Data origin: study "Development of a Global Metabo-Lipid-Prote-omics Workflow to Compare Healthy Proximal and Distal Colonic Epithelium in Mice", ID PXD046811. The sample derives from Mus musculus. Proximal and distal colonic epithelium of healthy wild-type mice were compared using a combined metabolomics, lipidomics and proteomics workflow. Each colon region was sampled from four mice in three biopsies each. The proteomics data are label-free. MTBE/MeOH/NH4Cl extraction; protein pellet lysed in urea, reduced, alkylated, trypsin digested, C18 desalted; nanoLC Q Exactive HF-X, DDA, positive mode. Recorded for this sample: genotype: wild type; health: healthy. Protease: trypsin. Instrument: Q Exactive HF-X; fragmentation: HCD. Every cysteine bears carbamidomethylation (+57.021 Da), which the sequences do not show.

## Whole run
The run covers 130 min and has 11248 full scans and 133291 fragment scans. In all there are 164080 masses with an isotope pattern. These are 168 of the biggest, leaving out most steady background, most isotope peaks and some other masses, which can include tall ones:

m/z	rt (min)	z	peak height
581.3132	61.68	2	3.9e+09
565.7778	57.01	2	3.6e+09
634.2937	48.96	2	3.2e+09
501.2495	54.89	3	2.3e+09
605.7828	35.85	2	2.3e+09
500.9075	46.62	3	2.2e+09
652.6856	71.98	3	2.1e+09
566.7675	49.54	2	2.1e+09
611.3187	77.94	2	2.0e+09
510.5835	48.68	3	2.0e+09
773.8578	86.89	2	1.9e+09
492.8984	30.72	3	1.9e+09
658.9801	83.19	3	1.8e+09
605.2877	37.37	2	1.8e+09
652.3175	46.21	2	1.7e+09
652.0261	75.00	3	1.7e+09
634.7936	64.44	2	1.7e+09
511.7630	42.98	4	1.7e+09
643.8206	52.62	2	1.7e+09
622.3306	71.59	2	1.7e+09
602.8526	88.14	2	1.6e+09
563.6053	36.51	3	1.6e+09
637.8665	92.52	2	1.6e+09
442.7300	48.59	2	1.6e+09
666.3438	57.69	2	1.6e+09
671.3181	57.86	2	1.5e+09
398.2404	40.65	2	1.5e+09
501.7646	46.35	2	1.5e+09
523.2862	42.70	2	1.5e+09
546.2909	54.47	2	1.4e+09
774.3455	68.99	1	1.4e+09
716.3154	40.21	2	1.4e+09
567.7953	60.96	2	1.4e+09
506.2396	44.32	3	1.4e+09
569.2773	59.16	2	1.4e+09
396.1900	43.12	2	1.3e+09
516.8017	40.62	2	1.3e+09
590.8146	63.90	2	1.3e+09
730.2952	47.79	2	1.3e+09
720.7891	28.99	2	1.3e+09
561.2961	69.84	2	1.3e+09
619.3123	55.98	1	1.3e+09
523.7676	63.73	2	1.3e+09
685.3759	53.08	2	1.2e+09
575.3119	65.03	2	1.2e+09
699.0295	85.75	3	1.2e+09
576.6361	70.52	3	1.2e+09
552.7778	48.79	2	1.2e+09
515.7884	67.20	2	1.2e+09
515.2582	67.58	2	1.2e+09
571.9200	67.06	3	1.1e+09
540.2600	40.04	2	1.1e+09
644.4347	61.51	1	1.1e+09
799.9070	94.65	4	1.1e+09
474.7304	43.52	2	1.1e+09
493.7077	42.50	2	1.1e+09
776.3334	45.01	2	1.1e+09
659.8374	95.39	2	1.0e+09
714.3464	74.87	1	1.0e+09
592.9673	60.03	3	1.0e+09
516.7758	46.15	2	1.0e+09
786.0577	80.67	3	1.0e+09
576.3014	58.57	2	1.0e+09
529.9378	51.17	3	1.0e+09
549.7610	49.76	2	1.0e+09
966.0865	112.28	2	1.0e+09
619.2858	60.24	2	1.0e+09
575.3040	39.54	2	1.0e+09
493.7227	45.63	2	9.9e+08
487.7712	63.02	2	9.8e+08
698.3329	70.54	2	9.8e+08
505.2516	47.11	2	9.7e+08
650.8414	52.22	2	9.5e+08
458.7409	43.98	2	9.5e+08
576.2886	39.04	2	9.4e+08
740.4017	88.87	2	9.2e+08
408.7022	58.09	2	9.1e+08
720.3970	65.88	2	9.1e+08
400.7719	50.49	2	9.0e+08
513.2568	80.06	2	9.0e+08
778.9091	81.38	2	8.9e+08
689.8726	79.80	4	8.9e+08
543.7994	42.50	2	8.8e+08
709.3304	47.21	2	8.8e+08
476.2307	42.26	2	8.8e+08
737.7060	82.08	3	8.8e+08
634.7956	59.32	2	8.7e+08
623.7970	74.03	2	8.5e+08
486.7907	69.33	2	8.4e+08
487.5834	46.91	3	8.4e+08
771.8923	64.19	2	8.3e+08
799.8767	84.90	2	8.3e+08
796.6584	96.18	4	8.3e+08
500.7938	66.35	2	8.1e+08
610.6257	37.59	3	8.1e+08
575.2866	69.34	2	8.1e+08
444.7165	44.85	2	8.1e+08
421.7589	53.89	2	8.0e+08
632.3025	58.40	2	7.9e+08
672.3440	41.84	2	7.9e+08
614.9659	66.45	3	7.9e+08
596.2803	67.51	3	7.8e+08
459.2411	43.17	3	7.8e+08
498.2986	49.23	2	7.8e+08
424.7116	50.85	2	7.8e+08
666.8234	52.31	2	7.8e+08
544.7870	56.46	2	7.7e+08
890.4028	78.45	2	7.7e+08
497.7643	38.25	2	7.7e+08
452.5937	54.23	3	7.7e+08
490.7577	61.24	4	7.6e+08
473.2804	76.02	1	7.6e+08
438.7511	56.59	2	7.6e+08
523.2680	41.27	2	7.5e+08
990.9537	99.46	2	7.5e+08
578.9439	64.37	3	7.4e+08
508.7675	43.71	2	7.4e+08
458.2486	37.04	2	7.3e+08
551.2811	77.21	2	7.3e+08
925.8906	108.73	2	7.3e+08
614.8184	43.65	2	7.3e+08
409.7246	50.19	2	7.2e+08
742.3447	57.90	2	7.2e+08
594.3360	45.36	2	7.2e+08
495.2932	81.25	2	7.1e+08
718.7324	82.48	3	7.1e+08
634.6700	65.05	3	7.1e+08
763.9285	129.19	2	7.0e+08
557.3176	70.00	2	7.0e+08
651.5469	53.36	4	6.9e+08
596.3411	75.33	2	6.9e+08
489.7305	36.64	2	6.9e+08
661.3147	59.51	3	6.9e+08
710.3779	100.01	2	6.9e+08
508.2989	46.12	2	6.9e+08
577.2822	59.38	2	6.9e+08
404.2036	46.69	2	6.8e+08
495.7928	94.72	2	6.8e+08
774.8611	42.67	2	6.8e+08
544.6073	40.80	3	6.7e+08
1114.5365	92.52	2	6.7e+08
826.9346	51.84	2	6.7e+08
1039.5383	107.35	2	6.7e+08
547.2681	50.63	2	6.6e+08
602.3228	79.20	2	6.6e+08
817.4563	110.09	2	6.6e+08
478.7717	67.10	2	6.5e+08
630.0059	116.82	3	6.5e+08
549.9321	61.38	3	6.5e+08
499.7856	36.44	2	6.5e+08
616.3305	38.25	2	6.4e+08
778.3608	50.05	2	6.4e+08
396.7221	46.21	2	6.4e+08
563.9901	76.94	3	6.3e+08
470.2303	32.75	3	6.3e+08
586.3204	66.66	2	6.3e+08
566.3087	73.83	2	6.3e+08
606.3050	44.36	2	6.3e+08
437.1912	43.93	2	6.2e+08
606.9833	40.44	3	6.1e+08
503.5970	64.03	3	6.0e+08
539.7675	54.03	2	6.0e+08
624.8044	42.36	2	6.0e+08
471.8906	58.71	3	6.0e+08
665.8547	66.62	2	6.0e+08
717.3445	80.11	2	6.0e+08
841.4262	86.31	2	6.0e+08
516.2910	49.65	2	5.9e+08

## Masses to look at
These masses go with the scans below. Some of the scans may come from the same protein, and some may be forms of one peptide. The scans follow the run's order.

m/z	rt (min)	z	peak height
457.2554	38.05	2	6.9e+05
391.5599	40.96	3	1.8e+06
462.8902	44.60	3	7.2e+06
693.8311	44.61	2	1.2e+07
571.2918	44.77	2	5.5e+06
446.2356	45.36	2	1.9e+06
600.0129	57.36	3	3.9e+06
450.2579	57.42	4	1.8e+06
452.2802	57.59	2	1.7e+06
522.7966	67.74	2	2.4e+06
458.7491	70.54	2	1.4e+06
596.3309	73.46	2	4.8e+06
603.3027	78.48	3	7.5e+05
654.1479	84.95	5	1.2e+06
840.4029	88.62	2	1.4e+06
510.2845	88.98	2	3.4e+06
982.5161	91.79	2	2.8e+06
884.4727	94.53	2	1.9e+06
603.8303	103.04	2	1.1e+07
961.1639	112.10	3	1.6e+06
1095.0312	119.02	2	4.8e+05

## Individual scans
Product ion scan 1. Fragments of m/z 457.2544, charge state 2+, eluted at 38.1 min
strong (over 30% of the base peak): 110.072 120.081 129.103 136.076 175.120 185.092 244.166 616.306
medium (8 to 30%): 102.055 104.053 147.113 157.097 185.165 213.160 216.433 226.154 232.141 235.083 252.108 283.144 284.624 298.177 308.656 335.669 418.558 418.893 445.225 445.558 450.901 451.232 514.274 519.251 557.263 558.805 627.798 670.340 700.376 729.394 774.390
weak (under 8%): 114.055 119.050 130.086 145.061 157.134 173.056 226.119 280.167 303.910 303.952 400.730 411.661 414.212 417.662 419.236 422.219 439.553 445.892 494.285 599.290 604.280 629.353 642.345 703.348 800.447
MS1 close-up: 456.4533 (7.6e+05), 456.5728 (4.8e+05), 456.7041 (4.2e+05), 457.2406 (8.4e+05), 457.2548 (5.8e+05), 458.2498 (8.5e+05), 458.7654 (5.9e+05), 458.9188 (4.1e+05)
Fragment ions: 129.103 -> y1-H2O, 244.166 -> y2, 147.113 -> y1, 670.340 -> b6, 226.154 -> y2-H2O, 557.263 -> b5, 335.669 -> b6 2+, 102.055 -> E immonium, 114.055 -> b1, 130.086 -> y1-NH3, 800.447 -> y7, 642.345 -> a6, 400.730 -> y7 2+
Potential peptides:
1. [+42.0106]-ADKEALPK 0.90
Source protein: Protein HTATIP2 (Htatip2, Q9Z2G9)

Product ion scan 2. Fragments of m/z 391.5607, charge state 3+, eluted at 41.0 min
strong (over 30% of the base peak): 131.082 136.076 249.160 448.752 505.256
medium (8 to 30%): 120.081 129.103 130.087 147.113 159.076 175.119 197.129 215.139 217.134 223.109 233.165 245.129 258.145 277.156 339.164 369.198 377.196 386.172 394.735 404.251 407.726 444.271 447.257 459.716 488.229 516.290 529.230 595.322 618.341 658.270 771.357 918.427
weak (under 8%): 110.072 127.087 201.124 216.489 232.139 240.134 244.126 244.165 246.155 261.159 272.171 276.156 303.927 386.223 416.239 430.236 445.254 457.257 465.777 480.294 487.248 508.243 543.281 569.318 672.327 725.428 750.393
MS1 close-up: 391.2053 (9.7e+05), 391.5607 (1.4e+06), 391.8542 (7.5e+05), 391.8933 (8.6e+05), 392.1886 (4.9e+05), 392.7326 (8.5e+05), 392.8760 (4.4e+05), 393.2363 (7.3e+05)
Fragment ions: 129.103 -> y1-H2O, 147.113 -> y1, 120.081 -> F immonium, 130.087 -> y1-NH3, 487.248 -> y5, 457.257 -> y9-H2O 2+, 430.236 -> y4, 244.126 -> y5 2+, 244.165 -> y2, 725.428 -> b8-H2O
Potential peptides:
1. GLALALFGGEPK 0.90
Source protein: DNA replication licensing factor MCM2 (Mcm2, P97310)

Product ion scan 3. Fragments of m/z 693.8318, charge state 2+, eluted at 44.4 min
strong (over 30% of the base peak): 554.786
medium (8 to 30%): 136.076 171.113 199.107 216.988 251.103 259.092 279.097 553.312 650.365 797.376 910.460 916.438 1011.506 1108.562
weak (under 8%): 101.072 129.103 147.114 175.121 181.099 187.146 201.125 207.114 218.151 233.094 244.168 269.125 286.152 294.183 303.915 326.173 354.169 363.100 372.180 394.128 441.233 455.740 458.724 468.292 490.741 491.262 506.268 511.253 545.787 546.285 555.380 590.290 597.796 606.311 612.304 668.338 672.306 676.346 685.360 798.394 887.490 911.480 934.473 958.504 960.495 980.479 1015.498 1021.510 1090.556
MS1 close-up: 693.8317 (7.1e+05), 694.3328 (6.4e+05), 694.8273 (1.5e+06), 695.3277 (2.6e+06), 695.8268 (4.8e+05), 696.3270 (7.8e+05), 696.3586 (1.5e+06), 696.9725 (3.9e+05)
Fragment ions: 554.786 -> y9 2+, 797.376 -> y6, 910.460 -> y7, 1108.562 -> y9, 199.107 -> int(PT), 136.076 -> Y immonium, 1011.506 -> y8, 279.097 -> b2, 553.312 -> y4, 251.103 -> a2, 171.113 -> int(PT-CO), 668.338 -> y5, 129.103 -> y1-H2O, 546.285 -> y9-H2O 2+ isotope, 612.304 -> y10 2+, 181.099 -> int(PT-H2O), 545.787 -> y9-H2O 2+, 147.114 -> y1, 506.268 -> y8 2+, 455.740 -> y7 2+, 590.290 -> b5, 441.233 -> int(PTIE), 1090.556 -> y9-H2O
Potential peptides:
1. YDPTIEDSYRK 0.99
Source protein: Ras-related protein Rap-1A (Rap1a, P62835) (or a close relative)

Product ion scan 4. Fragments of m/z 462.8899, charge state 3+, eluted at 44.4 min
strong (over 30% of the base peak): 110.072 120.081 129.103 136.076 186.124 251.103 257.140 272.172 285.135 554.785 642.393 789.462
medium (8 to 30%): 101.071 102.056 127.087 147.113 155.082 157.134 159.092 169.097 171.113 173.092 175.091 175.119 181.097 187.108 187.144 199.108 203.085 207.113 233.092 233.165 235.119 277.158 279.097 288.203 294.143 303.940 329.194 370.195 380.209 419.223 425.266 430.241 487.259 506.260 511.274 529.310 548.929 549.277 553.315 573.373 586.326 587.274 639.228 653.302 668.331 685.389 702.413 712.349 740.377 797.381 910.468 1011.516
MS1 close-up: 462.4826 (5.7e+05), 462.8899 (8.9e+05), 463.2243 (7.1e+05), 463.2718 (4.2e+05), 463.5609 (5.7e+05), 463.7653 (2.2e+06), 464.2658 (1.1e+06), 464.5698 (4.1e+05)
Same neutral mass as scan 3, in a different charge state and at about the same time. The peaks in common include that scan's y1, y4, y5, y6, y7, y8, y8 2+ and y9 2+.
Fragment ions: 136.076 -> Y immonium, 129.103 -> y1-H2O, 554.785 -> y9 2+, 251.103 -> a2, 797.381 -> y6, 102.056 -> E immonium, 910.468 -> y7, 553.315 -> y4, 279.097 -> b2, 668.331 -> y5, 370.195 -> y9 3+, 147.113 -> y1, 1011.516 -> y8, 506.260 -> y8 2+, 277.158 -> y4 2+
Potential peptides:
1. YDPTIEDSYRK 0.99
Source protein: Ras-related protein Rap-1A (Rap1a, P62835) (or a close relative)
Likely co-fragmented peptide: HFIVPASR, charge 2, m/z 463.76; its peaks: 175.119 -> y1, 285.135 -> b2, 430.241 -> y4, 529.310 -> y5, 642.393 -> y6, 789.462 -> y7

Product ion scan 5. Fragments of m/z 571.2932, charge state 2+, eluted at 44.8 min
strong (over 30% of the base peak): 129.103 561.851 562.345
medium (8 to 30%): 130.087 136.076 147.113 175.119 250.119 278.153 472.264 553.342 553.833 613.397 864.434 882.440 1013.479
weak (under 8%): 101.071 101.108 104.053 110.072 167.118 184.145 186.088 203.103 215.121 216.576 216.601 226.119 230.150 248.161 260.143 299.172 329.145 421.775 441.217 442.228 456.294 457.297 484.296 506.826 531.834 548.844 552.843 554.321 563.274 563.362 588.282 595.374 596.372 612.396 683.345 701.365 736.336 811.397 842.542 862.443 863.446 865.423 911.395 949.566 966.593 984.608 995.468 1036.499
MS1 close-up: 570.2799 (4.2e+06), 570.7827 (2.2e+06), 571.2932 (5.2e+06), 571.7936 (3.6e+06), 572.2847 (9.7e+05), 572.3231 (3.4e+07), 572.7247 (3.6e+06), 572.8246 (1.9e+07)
Fragment ions: 129.103 -> y1-H2O, 882.440 -> y7, 1013.479 -> y8, 147.113 -> y1, 136.076 -> Y immonium, 278.153 -> y2, 864.434 -> b7, 130.087 -> y1-NH3, 104.053 -> M immonium, 441.217 -> y3, 701.365 -> b6, 683.345 -> y5, 442.228 -> int(AQEL), 995.468 -> b8, 260.143 -> b2, 811.397 -> y6, 101.108 -> a1, 588.282 -> b5, 329.145 -> int(AQE), 101.071 -> Q immonium
Potential peptides:
1. KMAQELYMK 0.99
Source protein: Eukaryotic translation initiation factor 3 subunit B (Eif3b, Q8JZQ9)

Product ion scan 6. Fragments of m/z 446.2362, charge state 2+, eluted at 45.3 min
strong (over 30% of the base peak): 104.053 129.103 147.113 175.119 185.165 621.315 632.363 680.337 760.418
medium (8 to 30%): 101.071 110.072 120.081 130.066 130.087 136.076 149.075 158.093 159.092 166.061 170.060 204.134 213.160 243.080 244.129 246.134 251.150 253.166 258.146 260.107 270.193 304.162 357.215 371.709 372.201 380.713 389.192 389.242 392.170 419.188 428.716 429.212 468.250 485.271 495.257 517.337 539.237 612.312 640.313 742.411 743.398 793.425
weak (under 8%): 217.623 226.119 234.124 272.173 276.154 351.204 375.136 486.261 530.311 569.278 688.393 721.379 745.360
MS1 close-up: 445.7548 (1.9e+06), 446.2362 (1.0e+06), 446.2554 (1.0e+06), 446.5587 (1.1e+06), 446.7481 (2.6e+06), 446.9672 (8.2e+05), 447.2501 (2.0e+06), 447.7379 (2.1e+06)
Fragment ions: 104.053 -> M immonium, 129.103 -> y1-H2O, 632.363 -> y5, 147.113 -> y1, 760.418 -> y6, 130.087 -> y1-NH3, 743.398 -> y6-NH3, 260.107 -> b2, 372.201 -> y6-NH3 2+, 517.337 -> y4, 371.709 -> y6-H2O 2+, 101.071 -> Q immonium, 243.080 -> b2-NH3, 258.146 -> y2-H2O, 357.215 -> int(DKL), 742.411 -> y6-H2O, 389.242 -> y3, 380.713 -> y6 2+, 485.271 -> int(QDKL), 276.154 -> y2, 745.360 -> b6, 375.136 -> b3
Potential peptides:
1. MQDKLEK 0.99
Source protein: Heat shock 70 kDa protein 4 (Hspa4, Q61316) (or a close relative)

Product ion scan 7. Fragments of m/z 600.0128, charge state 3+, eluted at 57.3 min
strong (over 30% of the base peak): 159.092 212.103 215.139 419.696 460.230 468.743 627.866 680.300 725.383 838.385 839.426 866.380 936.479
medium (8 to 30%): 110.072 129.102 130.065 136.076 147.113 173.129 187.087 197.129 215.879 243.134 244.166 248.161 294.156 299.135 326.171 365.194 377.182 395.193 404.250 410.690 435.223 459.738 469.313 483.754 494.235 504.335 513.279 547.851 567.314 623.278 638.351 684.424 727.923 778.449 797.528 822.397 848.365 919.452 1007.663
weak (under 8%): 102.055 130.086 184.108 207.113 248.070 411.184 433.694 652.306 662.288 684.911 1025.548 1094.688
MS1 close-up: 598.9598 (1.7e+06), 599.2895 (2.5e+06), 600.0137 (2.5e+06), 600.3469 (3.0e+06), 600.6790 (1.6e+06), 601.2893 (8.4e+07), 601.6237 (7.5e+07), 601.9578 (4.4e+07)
Fragment ions: 215.139 -> a2, 627.866 -> y11 2+, 504.335 -> y9 2+, 129.102 -> y1-H2O, 1007.663 -> y9, 778.449 -> y14 2+, 547.851 -> y10 2+, 727.923 -> y13 2+, 147.113 -> y1, 244.166 -> y2, 243.134 -> b2, 326.171 -> b3-H2O, 797.528 -> y7, 469.313 -> y4, 1094.688 -> y10, 130.086 -> y1-NH3, 102.055 -> a1
Potential peptides:
1. ELTSICSPIISKPKPK 0.99
Source protein: Heat shock 70 kDa protein 4 (Hspa4, Q61316)

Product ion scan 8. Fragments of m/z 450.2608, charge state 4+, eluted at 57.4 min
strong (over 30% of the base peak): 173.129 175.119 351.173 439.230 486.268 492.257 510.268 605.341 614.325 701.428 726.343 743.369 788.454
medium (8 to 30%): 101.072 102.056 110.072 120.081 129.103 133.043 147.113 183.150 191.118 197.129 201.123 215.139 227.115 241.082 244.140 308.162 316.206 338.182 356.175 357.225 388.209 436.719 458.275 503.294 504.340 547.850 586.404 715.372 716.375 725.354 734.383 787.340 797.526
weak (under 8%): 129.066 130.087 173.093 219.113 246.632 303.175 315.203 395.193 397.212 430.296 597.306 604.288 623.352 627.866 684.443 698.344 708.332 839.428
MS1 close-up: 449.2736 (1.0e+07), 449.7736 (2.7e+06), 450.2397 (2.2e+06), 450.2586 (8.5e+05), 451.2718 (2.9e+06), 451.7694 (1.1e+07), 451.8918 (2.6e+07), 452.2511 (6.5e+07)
The same neutral mass as scan 7, in a different charge state and at about the same time. The peaks in common include that scan's y1, y7, y9 2+, y10 2+ and y11 2+.
Fragment ions: 102.056 -> a1, 129.103 -> y1-H2O, 504.340 -> y9 2+, 147.113 -> y1, 215.139 -> a2, 133.043 -> C(cam) immonium, 547.850 -> y10 2+, 797.526 -> y7, 627.866 -> y11 2+, 684.443 -> y6, 130.087 -> y1-NH3
Potential peptides:
1. ELTSICSPIISKPKPK 0.90
Source protein: Heat shock 70 kDa protein 4 (Hspa4, Q61316)

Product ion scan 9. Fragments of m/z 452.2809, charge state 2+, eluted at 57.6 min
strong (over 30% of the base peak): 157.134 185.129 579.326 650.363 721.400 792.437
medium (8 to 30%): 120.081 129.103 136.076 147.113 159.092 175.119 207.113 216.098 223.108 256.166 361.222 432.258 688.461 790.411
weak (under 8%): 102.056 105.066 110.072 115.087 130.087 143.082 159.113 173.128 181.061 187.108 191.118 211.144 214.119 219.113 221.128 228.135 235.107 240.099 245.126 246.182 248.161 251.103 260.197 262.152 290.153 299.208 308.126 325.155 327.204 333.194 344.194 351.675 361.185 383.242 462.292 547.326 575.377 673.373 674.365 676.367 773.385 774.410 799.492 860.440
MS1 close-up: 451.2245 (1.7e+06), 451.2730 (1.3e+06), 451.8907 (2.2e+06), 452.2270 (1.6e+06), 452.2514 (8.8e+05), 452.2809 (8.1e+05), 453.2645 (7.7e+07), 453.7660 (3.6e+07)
Fragment ions: 129.103 -> y1-H2O, 216.098 -> b2, 688.461 -> y6, 147.113 -> y1, 575.377 -> y5, 130.087 -> y1-NH3, 462.292 -> y4, 799.492 -> y7-NH3, 260.197 -> y2
Potential peptides:
1. SQILTTLK 0.90
Source protein: DNA fragmentation factor subunit alpha (Dffa, O54786)
Likely co-fragmented peptide: LAAAFAVSR, charge 2, m/z 453.26; its peaks: 175.119 -> y1, 185.129 -> b2, 256.166 -> b3, 262.152 -> y2, 327.204 -> b4, 361.222 -> y3, 432.258 -> y4, 579.326 -> y5, 650.363 -> y6, 721.400 -> y7, 792.437 -> y8

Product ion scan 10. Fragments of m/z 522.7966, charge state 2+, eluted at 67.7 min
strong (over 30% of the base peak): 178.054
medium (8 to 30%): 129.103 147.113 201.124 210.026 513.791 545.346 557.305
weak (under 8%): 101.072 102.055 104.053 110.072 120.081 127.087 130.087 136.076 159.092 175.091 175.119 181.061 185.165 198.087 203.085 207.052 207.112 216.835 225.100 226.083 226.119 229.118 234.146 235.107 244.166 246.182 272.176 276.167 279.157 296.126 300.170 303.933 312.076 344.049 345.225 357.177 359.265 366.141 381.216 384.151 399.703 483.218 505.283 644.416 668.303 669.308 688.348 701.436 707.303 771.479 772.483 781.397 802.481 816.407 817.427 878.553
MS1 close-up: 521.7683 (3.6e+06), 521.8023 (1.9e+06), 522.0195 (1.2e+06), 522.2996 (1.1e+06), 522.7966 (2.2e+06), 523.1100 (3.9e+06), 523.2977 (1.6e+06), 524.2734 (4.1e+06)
Fragment ions: 129.103 -> y1-H2O, 147.113 -> y1, 513.791 -> p-H2O 2+, 545.346 -> y4, 130.087 -> y1-NH3, 246.182 -> y2, 101.072 -> a1, 701.436 -> y6, 359.265 -> y3, 802.481 -> y7, 226.083 -> b2-NH3, 781.397 -> b7-H2O, 159.092 -> W immonium, 384.151 -> b4-NH3, 644.416 -> y5, 483.218 -> b5-NH3, 225.100 -> b2-H2O
Potential peptides:
1. QNTGVWLVK 0.99
Source protein: General transcription factor IIF subunit 2 (Gtf2f2, Q8R0A0)

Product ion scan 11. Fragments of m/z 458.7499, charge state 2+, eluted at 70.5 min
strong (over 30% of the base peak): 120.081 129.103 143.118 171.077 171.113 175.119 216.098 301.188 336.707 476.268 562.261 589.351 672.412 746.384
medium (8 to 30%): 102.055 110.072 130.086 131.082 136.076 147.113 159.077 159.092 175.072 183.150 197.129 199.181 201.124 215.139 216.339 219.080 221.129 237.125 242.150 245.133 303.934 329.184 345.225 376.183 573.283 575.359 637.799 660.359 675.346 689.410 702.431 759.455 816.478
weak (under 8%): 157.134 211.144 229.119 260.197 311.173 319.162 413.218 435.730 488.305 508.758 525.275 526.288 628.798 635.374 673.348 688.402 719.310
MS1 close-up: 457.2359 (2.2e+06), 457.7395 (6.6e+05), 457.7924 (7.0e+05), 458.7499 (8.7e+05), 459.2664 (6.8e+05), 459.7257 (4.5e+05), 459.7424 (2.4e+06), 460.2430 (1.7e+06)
Fragment ions: 143.118 -> a2, 746.384 -> y7, 562.261 -> y5, 129.103 -> y1-H2O, 171.113 -> b2, 147.113 -> y1, 376.183 -> y4, 242.150 -> b3, 675.346 -> y6, 130.086 -> y1-NH3, 159.092 -> W immonium, 319.162 -> y3
Potential peptides:
1. GIALWGGDK 0.99
Source protein: Eukaryotic translation initiation factor 3 subunit B (Eif3b, Q8JZQ9)

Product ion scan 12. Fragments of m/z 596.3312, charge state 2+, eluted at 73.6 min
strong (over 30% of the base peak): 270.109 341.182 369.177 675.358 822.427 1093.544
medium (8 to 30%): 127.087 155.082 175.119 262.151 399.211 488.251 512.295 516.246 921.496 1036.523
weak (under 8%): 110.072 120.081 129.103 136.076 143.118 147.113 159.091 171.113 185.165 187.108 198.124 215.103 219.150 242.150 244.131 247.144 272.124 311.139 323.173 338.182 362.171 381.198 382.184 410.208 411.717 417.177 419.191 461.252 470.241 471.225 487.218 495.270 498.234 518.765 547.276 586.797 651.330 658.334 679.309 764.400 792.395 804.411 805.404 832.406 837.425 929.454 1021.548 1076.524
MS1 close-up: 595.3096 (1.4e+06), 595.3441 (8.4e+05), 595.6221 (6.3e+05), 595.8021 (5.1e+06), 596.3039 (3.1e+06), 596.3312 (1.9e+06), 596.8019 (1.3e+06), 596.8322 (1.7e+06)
Compared with scan 11, this peptide measures about 275.16 Da heavier. Recurring here: that scan's b2, b3 and y1. Shifted by that mass: that scan's y5 to 837.425 (y7 here), y7 to 1021.548 (y9 here).
Fragment ions: 242.150 -> b3, 120.081 -> F immonium, 129.103 -> y1-H2O, 837.425 -> y7, 143.118 -> a2, 171.113 -> b2, 410.208 -> y7-H2O 2+, 1021.548 -> y9, 159.091 -> W immonium, 147.113 -> y1
Potential peptides:
1. GIALWGGDKFK 0.90
Source protein: Eukaryotic translation initiation factor 3 subunit B (Eif3b, Q8JZQ9)

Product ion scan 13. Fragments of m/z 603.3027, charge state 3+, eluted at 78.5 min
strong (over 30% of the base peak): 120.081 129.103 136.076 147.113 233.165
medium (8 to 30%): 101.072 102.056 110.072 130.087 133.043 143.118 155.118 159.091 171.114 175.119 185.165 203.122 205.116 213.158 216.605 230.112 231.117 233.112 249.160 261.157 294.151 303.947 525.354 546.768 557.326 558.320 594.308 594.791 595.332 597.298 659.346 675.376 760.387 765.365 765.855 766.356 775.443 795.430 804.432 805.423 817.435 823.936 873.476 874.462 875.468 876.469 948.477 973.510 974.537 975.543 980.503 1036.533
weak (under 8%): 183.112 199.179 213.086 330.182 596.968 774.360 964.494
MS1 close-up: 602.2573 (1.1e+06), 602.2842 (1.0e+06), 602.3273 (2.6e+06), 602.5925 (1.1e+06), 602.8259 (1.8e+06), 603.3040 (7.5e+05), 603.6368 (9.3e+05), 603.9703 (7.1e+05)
Fragment ions: 120.081 -> F immonium, 136.076 -> Y immonium, 129.103 -> y1-H2O, 147.113 -> y1, 233.165 -> a2, 130.087 -> y1-NH3, 980.503 -> y8, 597.298 -> p-H2O 3+, 101.072 -> Q immonium, 765.365 -> y12-H2O 2+, 102.056 -> E immonium, 766.356 -> y12-NH3 2+ isotope, 765.855 -> y12-NH3 2+, 817.435 -> y7, 261.157 -> b2, 557.326 -> y5-NH3, 774.360 -> y12 2+
Potential peptides:
1. FLQEFYYENELGKK 0.90
Source protein: DNA replication licensing factor MCM7 (Mcm7, Q61881)

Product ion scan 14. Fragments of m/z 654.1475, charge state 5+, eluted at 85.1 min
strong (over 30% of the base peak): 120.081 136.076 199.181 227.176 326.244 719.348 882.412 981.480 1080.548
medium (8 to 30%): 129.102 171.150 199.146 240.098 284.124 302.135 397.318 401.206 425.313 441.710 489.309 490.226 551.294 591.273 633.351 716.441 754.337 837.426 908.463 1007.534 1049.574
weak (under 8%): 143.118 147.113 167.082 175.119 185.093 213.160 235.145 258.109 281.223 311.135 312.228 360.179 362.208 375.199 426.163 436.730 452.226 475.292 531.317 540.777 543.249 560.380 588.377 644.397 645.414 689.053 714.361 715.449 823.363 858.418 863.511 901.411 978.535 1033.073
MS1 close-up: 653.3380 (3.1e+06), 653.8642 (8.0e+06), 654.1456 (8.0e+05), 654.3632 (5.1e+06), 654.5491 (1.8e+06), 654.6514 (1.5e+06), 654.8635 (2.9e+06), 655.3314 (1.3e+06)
Fragment ions: 136.076 -> Y immonium, 120.081 -> F immonium, 591.273 -> y5, 754.337 -> y6, 490.226 -> y4, 543.249 -> y9 2+, 475.292 -> b13 3+, 175.119 -> y1, 1033.073 -> b19-H2O 2+, 375.199 -> y3, 901.411 -> y7
Potential peptides:
1. LKETAESVLKKPVVDCVVSVPSFYTDAER 0.90
Source protein: Heat shock 70 kDa protein 4 (Hspa4, Q61316)

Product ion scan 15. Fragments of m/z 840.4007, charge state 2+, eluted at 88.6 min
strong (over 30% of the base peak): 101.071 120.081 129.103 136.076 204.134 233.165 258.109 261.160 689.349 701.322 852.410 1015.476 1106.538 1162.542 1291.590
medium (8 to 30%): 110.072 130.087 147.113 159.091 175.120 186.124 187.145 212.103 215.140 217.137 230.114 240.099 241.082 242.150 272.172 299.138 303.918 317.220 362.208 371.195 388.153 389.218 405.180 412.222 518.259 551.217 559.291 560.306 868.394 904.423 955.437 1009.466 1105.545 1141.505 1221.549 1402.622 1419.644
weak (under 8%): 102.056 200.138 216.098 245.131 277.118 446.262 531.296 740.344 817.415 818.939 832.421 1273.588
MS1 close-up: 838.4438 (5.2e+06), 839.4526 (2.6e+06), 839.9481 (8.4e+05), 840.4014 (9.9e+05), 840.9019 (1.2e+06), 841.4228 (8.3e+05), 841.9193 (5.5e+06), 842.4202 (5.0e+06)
Against scan 13, this peptide measures about 128.10 Da lighter. Shared peaks include that scan's b2 and y1. Shifted by that mass: that scan's y7 to 689.349 (y6 here), y8 to 852.410 (y7 here).
Fragment ions: 120.081 -> F immonium, 233.165 -> a2, 1015.476 -> y8, 852.410 -> y7, 101.071 -> Q immonium, 1162.542 -> y9, 129.103 -> y1-H2O, 136.076 -> Y immonium, 1291.590 -> y10, 701.322 -> y11-H2O 2+, 258.109 -> int(QE), 204.134 -> y2, 261.160 -> b2, 689.349 -> y6, 518.259 -> b4, 389.218 -> b3, 560.306 -> y5, 147.113 -> y1, 242.150 -> int(LQ), 317.220 -> y3, 405.180 -> int(QEF), 1419.644 -> y11, 1402.622 -> y11-NH3, 240.099 -> int(QE-H2O), 130.087 -> y1-NH3, 230.114 -> int(QE-CO), 371.195 -> int(LQE), 186.124 -> y2-H2O, 446.262 -> y4, 277.118 -> int(EF), 102.056 -> E immonium
Potential peptides:
1. FLQEFYYENELGK 0.99
Source protein: DNA replication licensing factor MCM7 (Mcm7, Q61881)

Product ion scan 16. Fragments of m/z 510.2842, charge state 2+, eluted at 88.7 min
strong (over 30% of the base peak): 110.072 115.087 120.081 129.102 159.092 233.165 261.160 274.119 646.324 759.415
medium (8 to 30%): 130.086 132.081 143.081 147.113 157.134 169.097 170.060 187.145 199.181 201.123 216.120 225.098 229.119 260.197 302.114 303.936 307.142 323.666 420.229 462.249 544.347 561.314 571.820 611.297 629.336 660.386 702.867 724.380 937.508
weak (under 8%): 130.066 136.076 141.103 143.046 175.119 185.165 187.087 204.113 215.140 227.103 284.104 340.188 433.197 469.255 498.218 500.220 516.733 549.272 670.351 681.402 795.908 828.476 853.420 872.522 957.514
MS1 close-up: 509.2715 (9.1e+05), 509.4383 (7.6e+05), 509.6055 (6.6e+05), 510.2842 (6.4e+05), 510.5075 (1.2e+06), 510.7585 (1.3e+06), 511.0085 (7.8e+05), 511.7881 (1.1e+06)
Fragment ions: 646.324 -> y5, 120.081 -> F immonium, 261.160 -> b2, 233.165 -> a2, 129.102 -> y1-H2O, 759.415 -> y6, 147.113 -> y1, 130.086 -> y1-NH3, 420.229 -> y3, 307.142 -> y2, 323.666 -> y5 2+, 500.220 -> int(PELC), 340.188 -> int(IPE), 549.272 -> y4, 227.103 -> int(PE)
Potential peptides:
1. FLIPELCK 0.99
Source protein: Methylthioribulose-1-phosphate dehydratase (Apip, Q9WVQ5)
Likely co-fragmented peptide: LLSHCLLVTLASHHPADFTPAVHASLDK, charge 6, m/z 509.27; its peaks: 611.297 -> b5, 670.351 -> y6, 724.380 -> b6, 937.508 -> y9

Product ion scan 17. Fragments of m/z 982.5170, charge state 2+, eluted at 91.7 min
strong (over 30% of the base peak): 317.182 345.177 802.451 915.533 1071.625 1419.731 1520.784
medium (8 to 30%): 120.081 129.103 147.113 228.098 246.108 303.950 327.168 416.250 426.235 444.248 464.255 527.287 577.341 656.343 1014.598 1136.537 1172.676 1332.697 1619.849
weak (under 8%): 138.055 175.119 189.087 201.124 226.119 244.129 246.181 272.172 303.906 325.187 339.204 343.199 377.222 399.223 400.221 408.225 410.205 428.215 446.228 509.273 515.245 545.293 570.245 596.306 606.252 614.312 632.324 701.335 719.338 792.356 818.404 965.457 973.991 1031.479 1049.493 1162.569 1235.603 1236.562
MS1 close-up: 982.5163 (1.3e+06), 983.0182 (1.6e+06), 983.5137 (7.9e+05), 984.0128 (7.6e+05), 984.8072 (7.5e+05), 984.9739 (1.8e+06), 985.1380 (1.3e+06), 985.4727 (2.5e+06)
Fragment ions: 802.451 -> y7, 345.177 -> b4, 915.533 -> y8, 1520.784 -> y14, 317.182 -> a4, 1071.625 -> y10, 1419.731 -> y13, 1172.676 -> y11, 1332.697 -> y12, 246.108 -> b3, 426.235 -> b5-H2O, 444.248 -> b5, 464.255 -> y4, 129.103 -> y1-H2O, 228.098 -> b3-H2O, 1619.849 -> y15, 416.250 -> a5, 577.341 -> y5, 147.113 -> y1, 327.168 -> b4-H2O, 527.287 -> b6-H2O, 1014.598 -> y9, 656.343 -> int(PQLSMV), 545.293 -> b6, 1049.493 -> b11, 244.129 -> int(SGV), 189.087 -> b2, 377.222 -> y3, 343.199 -> int(SGVV), 201.124 -> int(VT), 1162.569 -> b12, 339.204 -> int(LPQ), 614.312 -> b7-H2O, 226.119 -> int(PQ), 246.181 -> y2, 632.324 -> b7, 1031.479 -> b11-H2O, 792.356 -> b8
Potential peptides:
1. TSGVVTSCTGVLPQLSMVK 0.99
Source protein: DNA replication licensing factor MCM2 (Mcm2, P97310)

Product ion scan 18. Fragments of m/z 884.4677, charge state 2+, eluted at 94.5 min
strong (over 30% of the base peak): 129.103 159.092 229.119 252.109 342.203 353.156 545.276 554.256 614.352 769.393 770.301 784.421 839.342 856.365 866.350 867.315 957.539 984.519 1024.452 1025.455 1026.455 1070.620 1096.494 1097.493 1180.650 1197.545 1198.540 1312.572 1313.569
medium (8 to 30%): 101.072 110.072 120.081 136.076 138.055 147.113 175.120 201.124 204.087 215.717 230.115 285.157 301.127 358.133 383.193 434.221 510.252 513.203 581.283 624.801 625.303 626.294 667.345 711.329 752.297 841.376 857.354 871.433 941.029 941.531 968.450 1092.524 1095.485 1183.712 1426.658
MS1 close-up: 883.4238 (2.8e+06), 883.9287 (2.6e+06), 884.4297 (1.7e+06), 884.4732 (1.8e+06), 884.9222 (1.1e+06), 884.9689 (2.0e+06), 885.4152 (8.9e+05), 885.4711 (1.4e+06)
Fragment ions: 984.519 -> b9, 769.393 -> b15 2+, 545.276 -> b5, 784.421 -> y8, 1180.650 -> b11, 871.433 -> b8, 625.303 -> b6-NH3, 101.072 -> Q immonium
Potential peptides:
1. KMGLDPTQLPVGENGIV 0.90
Source protein: Methylthioribulose-1-phosphate dehydratase (Apip, Q9WVQ5)
Likely co-fragmented peptide: LDILDTAGQEEFGAMR, charge 2, m/z 883.43; its peaks: 175.120 -> y1, 229.119 -> b2, 342.203 -> b3, 434.221 -> y4, 1024.452 -> y9, 1095.485 -> y10

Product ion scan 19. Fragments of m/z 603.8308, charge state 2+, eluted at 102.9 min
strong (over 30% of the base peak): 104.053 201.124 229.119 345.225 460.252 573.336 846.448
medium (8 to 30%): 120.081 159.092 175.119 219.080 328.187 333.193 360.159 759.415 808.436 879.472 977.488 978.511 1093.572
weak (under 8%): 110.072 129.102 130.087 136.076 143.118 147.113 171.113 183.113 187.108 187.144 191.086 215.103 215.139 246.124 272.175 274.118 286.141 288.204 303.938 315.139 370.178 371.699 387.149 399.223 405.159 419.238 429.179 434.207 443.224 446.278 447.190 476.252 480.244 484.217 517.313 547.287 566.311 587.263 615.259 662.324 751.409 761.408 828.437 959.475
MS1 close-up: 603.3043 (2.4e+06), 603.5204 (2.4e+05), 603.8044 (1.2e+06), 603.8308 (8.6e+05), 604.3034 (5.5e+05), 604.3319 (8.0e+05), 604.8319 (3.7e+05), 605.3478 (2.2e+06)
Fragment ions: 201.124 -> a2, 229.119 -> b2, 879.472 -> y8, 808.436 -> y7, 159.092 -> W immonium, 328.187 -> b3, 333.193 -> y2, 120.081 -> F immonium, 1093.572 -> y10, 171.113 -> int(VA), 143.118 -> int(VA-CO), 286.141 -> int(DVA), 446.278 -> y3, 129.102 -> y1-H2O, 147.113 -> y1, 751.409 -> y6, 399.223 -> b4, 547.287 -> y10 2+, 187.108 -> int(DV-CO), 215.103 -> int(DV), 517.313 -> y4, 130.087 -> y1-NH3
Potential peptides:
1. IDVAGFSALWK 0.99
Source protein: Peflin (Pef1, Q8BFY6)

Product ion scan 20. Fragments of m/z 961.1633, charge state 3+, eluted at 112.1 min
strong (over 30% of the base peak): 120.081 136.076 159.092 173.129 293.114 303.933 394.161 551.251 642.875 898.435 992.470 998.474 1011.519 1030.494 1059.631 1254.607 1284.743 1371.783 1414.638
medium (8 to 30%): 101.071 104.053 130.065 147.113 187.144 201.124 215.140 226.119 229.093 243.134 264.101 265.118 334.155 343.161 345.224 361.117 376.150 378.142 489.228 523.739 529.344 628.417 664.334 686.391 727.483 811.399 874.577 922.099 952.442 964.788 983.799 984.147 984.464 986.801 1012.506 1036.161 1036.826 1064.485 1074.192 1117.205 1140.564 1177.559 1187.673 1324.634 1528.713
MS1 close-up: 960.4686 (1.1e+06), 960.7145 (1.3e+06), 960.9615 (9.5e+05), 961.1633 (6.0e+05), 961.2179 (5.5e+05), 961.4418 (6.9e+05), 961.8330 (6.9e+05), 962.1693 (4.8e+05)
Fragment ions: 1284.743 -> y12, 642.875 -> y12 2+, 1059.631 -> y10, 120.081 -> F immonium, 159.092 -> W immonium, 1371.783 -> y13, 628.417 -> y6, 686.391 -> y13 2+, 727.483 -> y7, 529.344 -> y5, 104.053 -> M immonium, 1324.634 -> b11, 345.224 -> y3, 1064.485 -> b9, 523.739 -> b9-H2O 2+, 1177.559 -> b10, 101.071 -> Q immonium
Potential peptides:
1. MFDKQQANTIFWSPQGQFVVLAGLR 0.90
Source protein: Eukaryotic translation initiation factor 3 subunit B (Eif3b, Q8JZQ9)

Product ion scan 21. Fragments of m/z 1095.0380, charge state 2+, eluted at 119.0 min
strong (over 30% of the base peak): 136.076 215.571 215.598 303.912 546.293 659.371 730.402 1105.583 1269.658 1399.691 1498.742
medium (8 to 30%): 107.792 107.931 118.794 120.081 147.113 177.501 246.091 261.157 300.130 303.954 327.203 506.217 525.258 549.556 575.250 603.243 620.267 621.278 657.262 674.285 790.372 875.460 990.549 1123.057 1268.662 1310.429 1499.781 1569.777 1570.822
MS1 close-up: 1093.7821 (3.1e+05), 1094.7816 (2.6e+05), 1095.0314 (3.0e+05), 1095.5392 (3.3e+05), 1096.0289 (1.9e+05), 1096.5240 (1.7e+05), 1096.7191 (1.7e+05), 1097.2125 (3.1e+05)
Fragment ions: 1399.691 -> y12, 546.293 -> y5, 730.402 -> y7, 136.076 -> Y immonium, 659.371 -> y6, 1498.742 -> y13, 1105.583 -> y10, 1269.658 -> y11 isotope, 1268.662 -> y11, 674.285 -> b6-NH3, 300.130 -> int(NNA), 603.243 -> b5-NH3, 790.372 -> b7, 990.549 -> y9, 147.113 -> y1, 261.157 -> y2, 1569.777 -> y14, 120.081 -> F immonium, 506.217 -> b4, 620.267 -> b5
Potential peptides:
1. LDYNNAVMYDFLALGDINK 0.99
Source protein: Protein FAM234A (Fam234a, Q8C0Z1)

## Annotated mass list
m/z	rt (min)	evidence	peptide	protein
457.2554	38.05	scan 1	[+42.0106]-ADKEALPK	Htatip2
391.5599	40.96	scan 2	GLALALFGGEPK	Mcm2
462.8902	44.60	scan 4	YDPTIEDSYRK	Rap1a (or a close relative)
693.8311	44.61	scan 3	YDPTIEDSYRK	Rap1a (or a close relative)
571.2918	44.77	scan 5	KMAQELYMK	Eif3b
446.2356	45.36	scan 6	MQDKLEK	Hspa4 (or a close relative)
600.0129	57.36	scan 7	ELTSICSPIISKPKPK	Hspa4
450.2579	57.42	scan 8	ELTSICSPIISKPKPK	Hspa4
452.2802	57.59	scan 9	SQILTTLK	Dffa
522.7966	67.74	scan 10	QNTGVWLVK	Gtf2f2
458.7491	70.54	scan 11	GIALWGGDK	Eif3b
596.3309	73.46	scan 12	GIALWGGDKFK	Eif3b
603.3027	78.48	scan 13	FLQEFYYENELGKK	Mcm7
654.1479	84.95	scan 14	LKETAESVLKKPVVDCVVSVPSFYTDAER	Hspa4
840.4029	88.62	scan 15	FLQEFYYENELGK	Mcm7
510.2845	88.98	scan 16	FLIPELCK	Apip
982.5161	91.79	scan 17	TSGVVTSCTGVLPQLSMVK	Mcm2
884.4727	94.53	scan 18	KMGLDPTQLPVGENGIV	Apip
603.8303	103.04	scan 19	IDVAGFSALWK	Pef1
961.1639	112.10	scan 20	MFDKQQANTIFWSPQGQFVVLAGLR	Eif3b
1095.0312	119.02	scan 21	LDYNNAVMYDFLALGDINK	Fam234a

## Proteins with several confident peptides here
- Scans 2 and 17: 2 peptides of DNA replication licensing factor MCM2 (Mcm2, P97310). These scans cover residues 308-326 and 494-505 of its 904 residues.
- Scans 5, 11, 12 and 20: 4 peptides of Eukaryotic translation initiation factor 3 subunit B (Eif3b, Q8JZQ9). These scans cover residues 345-355, 594-618 and 751-759 of its 803 residues.
- Scans 6, 7, 8 and 14: 3 peptides of Heat shock 70 kDa protein 4 (Hspa4, Q61316). These scans cover residues 125-153, 607-613 and 775-790 of its 841 residues. 1 of the peptides could also come from a close relative.
- Scans 13 and 15: 2 peptides of DNA replication licensing factor MCM7 (Mcm7, Q61881). These scans cover residues 16-29 of its 719 residues.
- Scans 16 and 18: 2 peptides of Methylthioribulose-1-phosphate dehydratase (Apip, Q9WVQ5). These scans cover residues 25-32 and 225-241 of its 241 residues.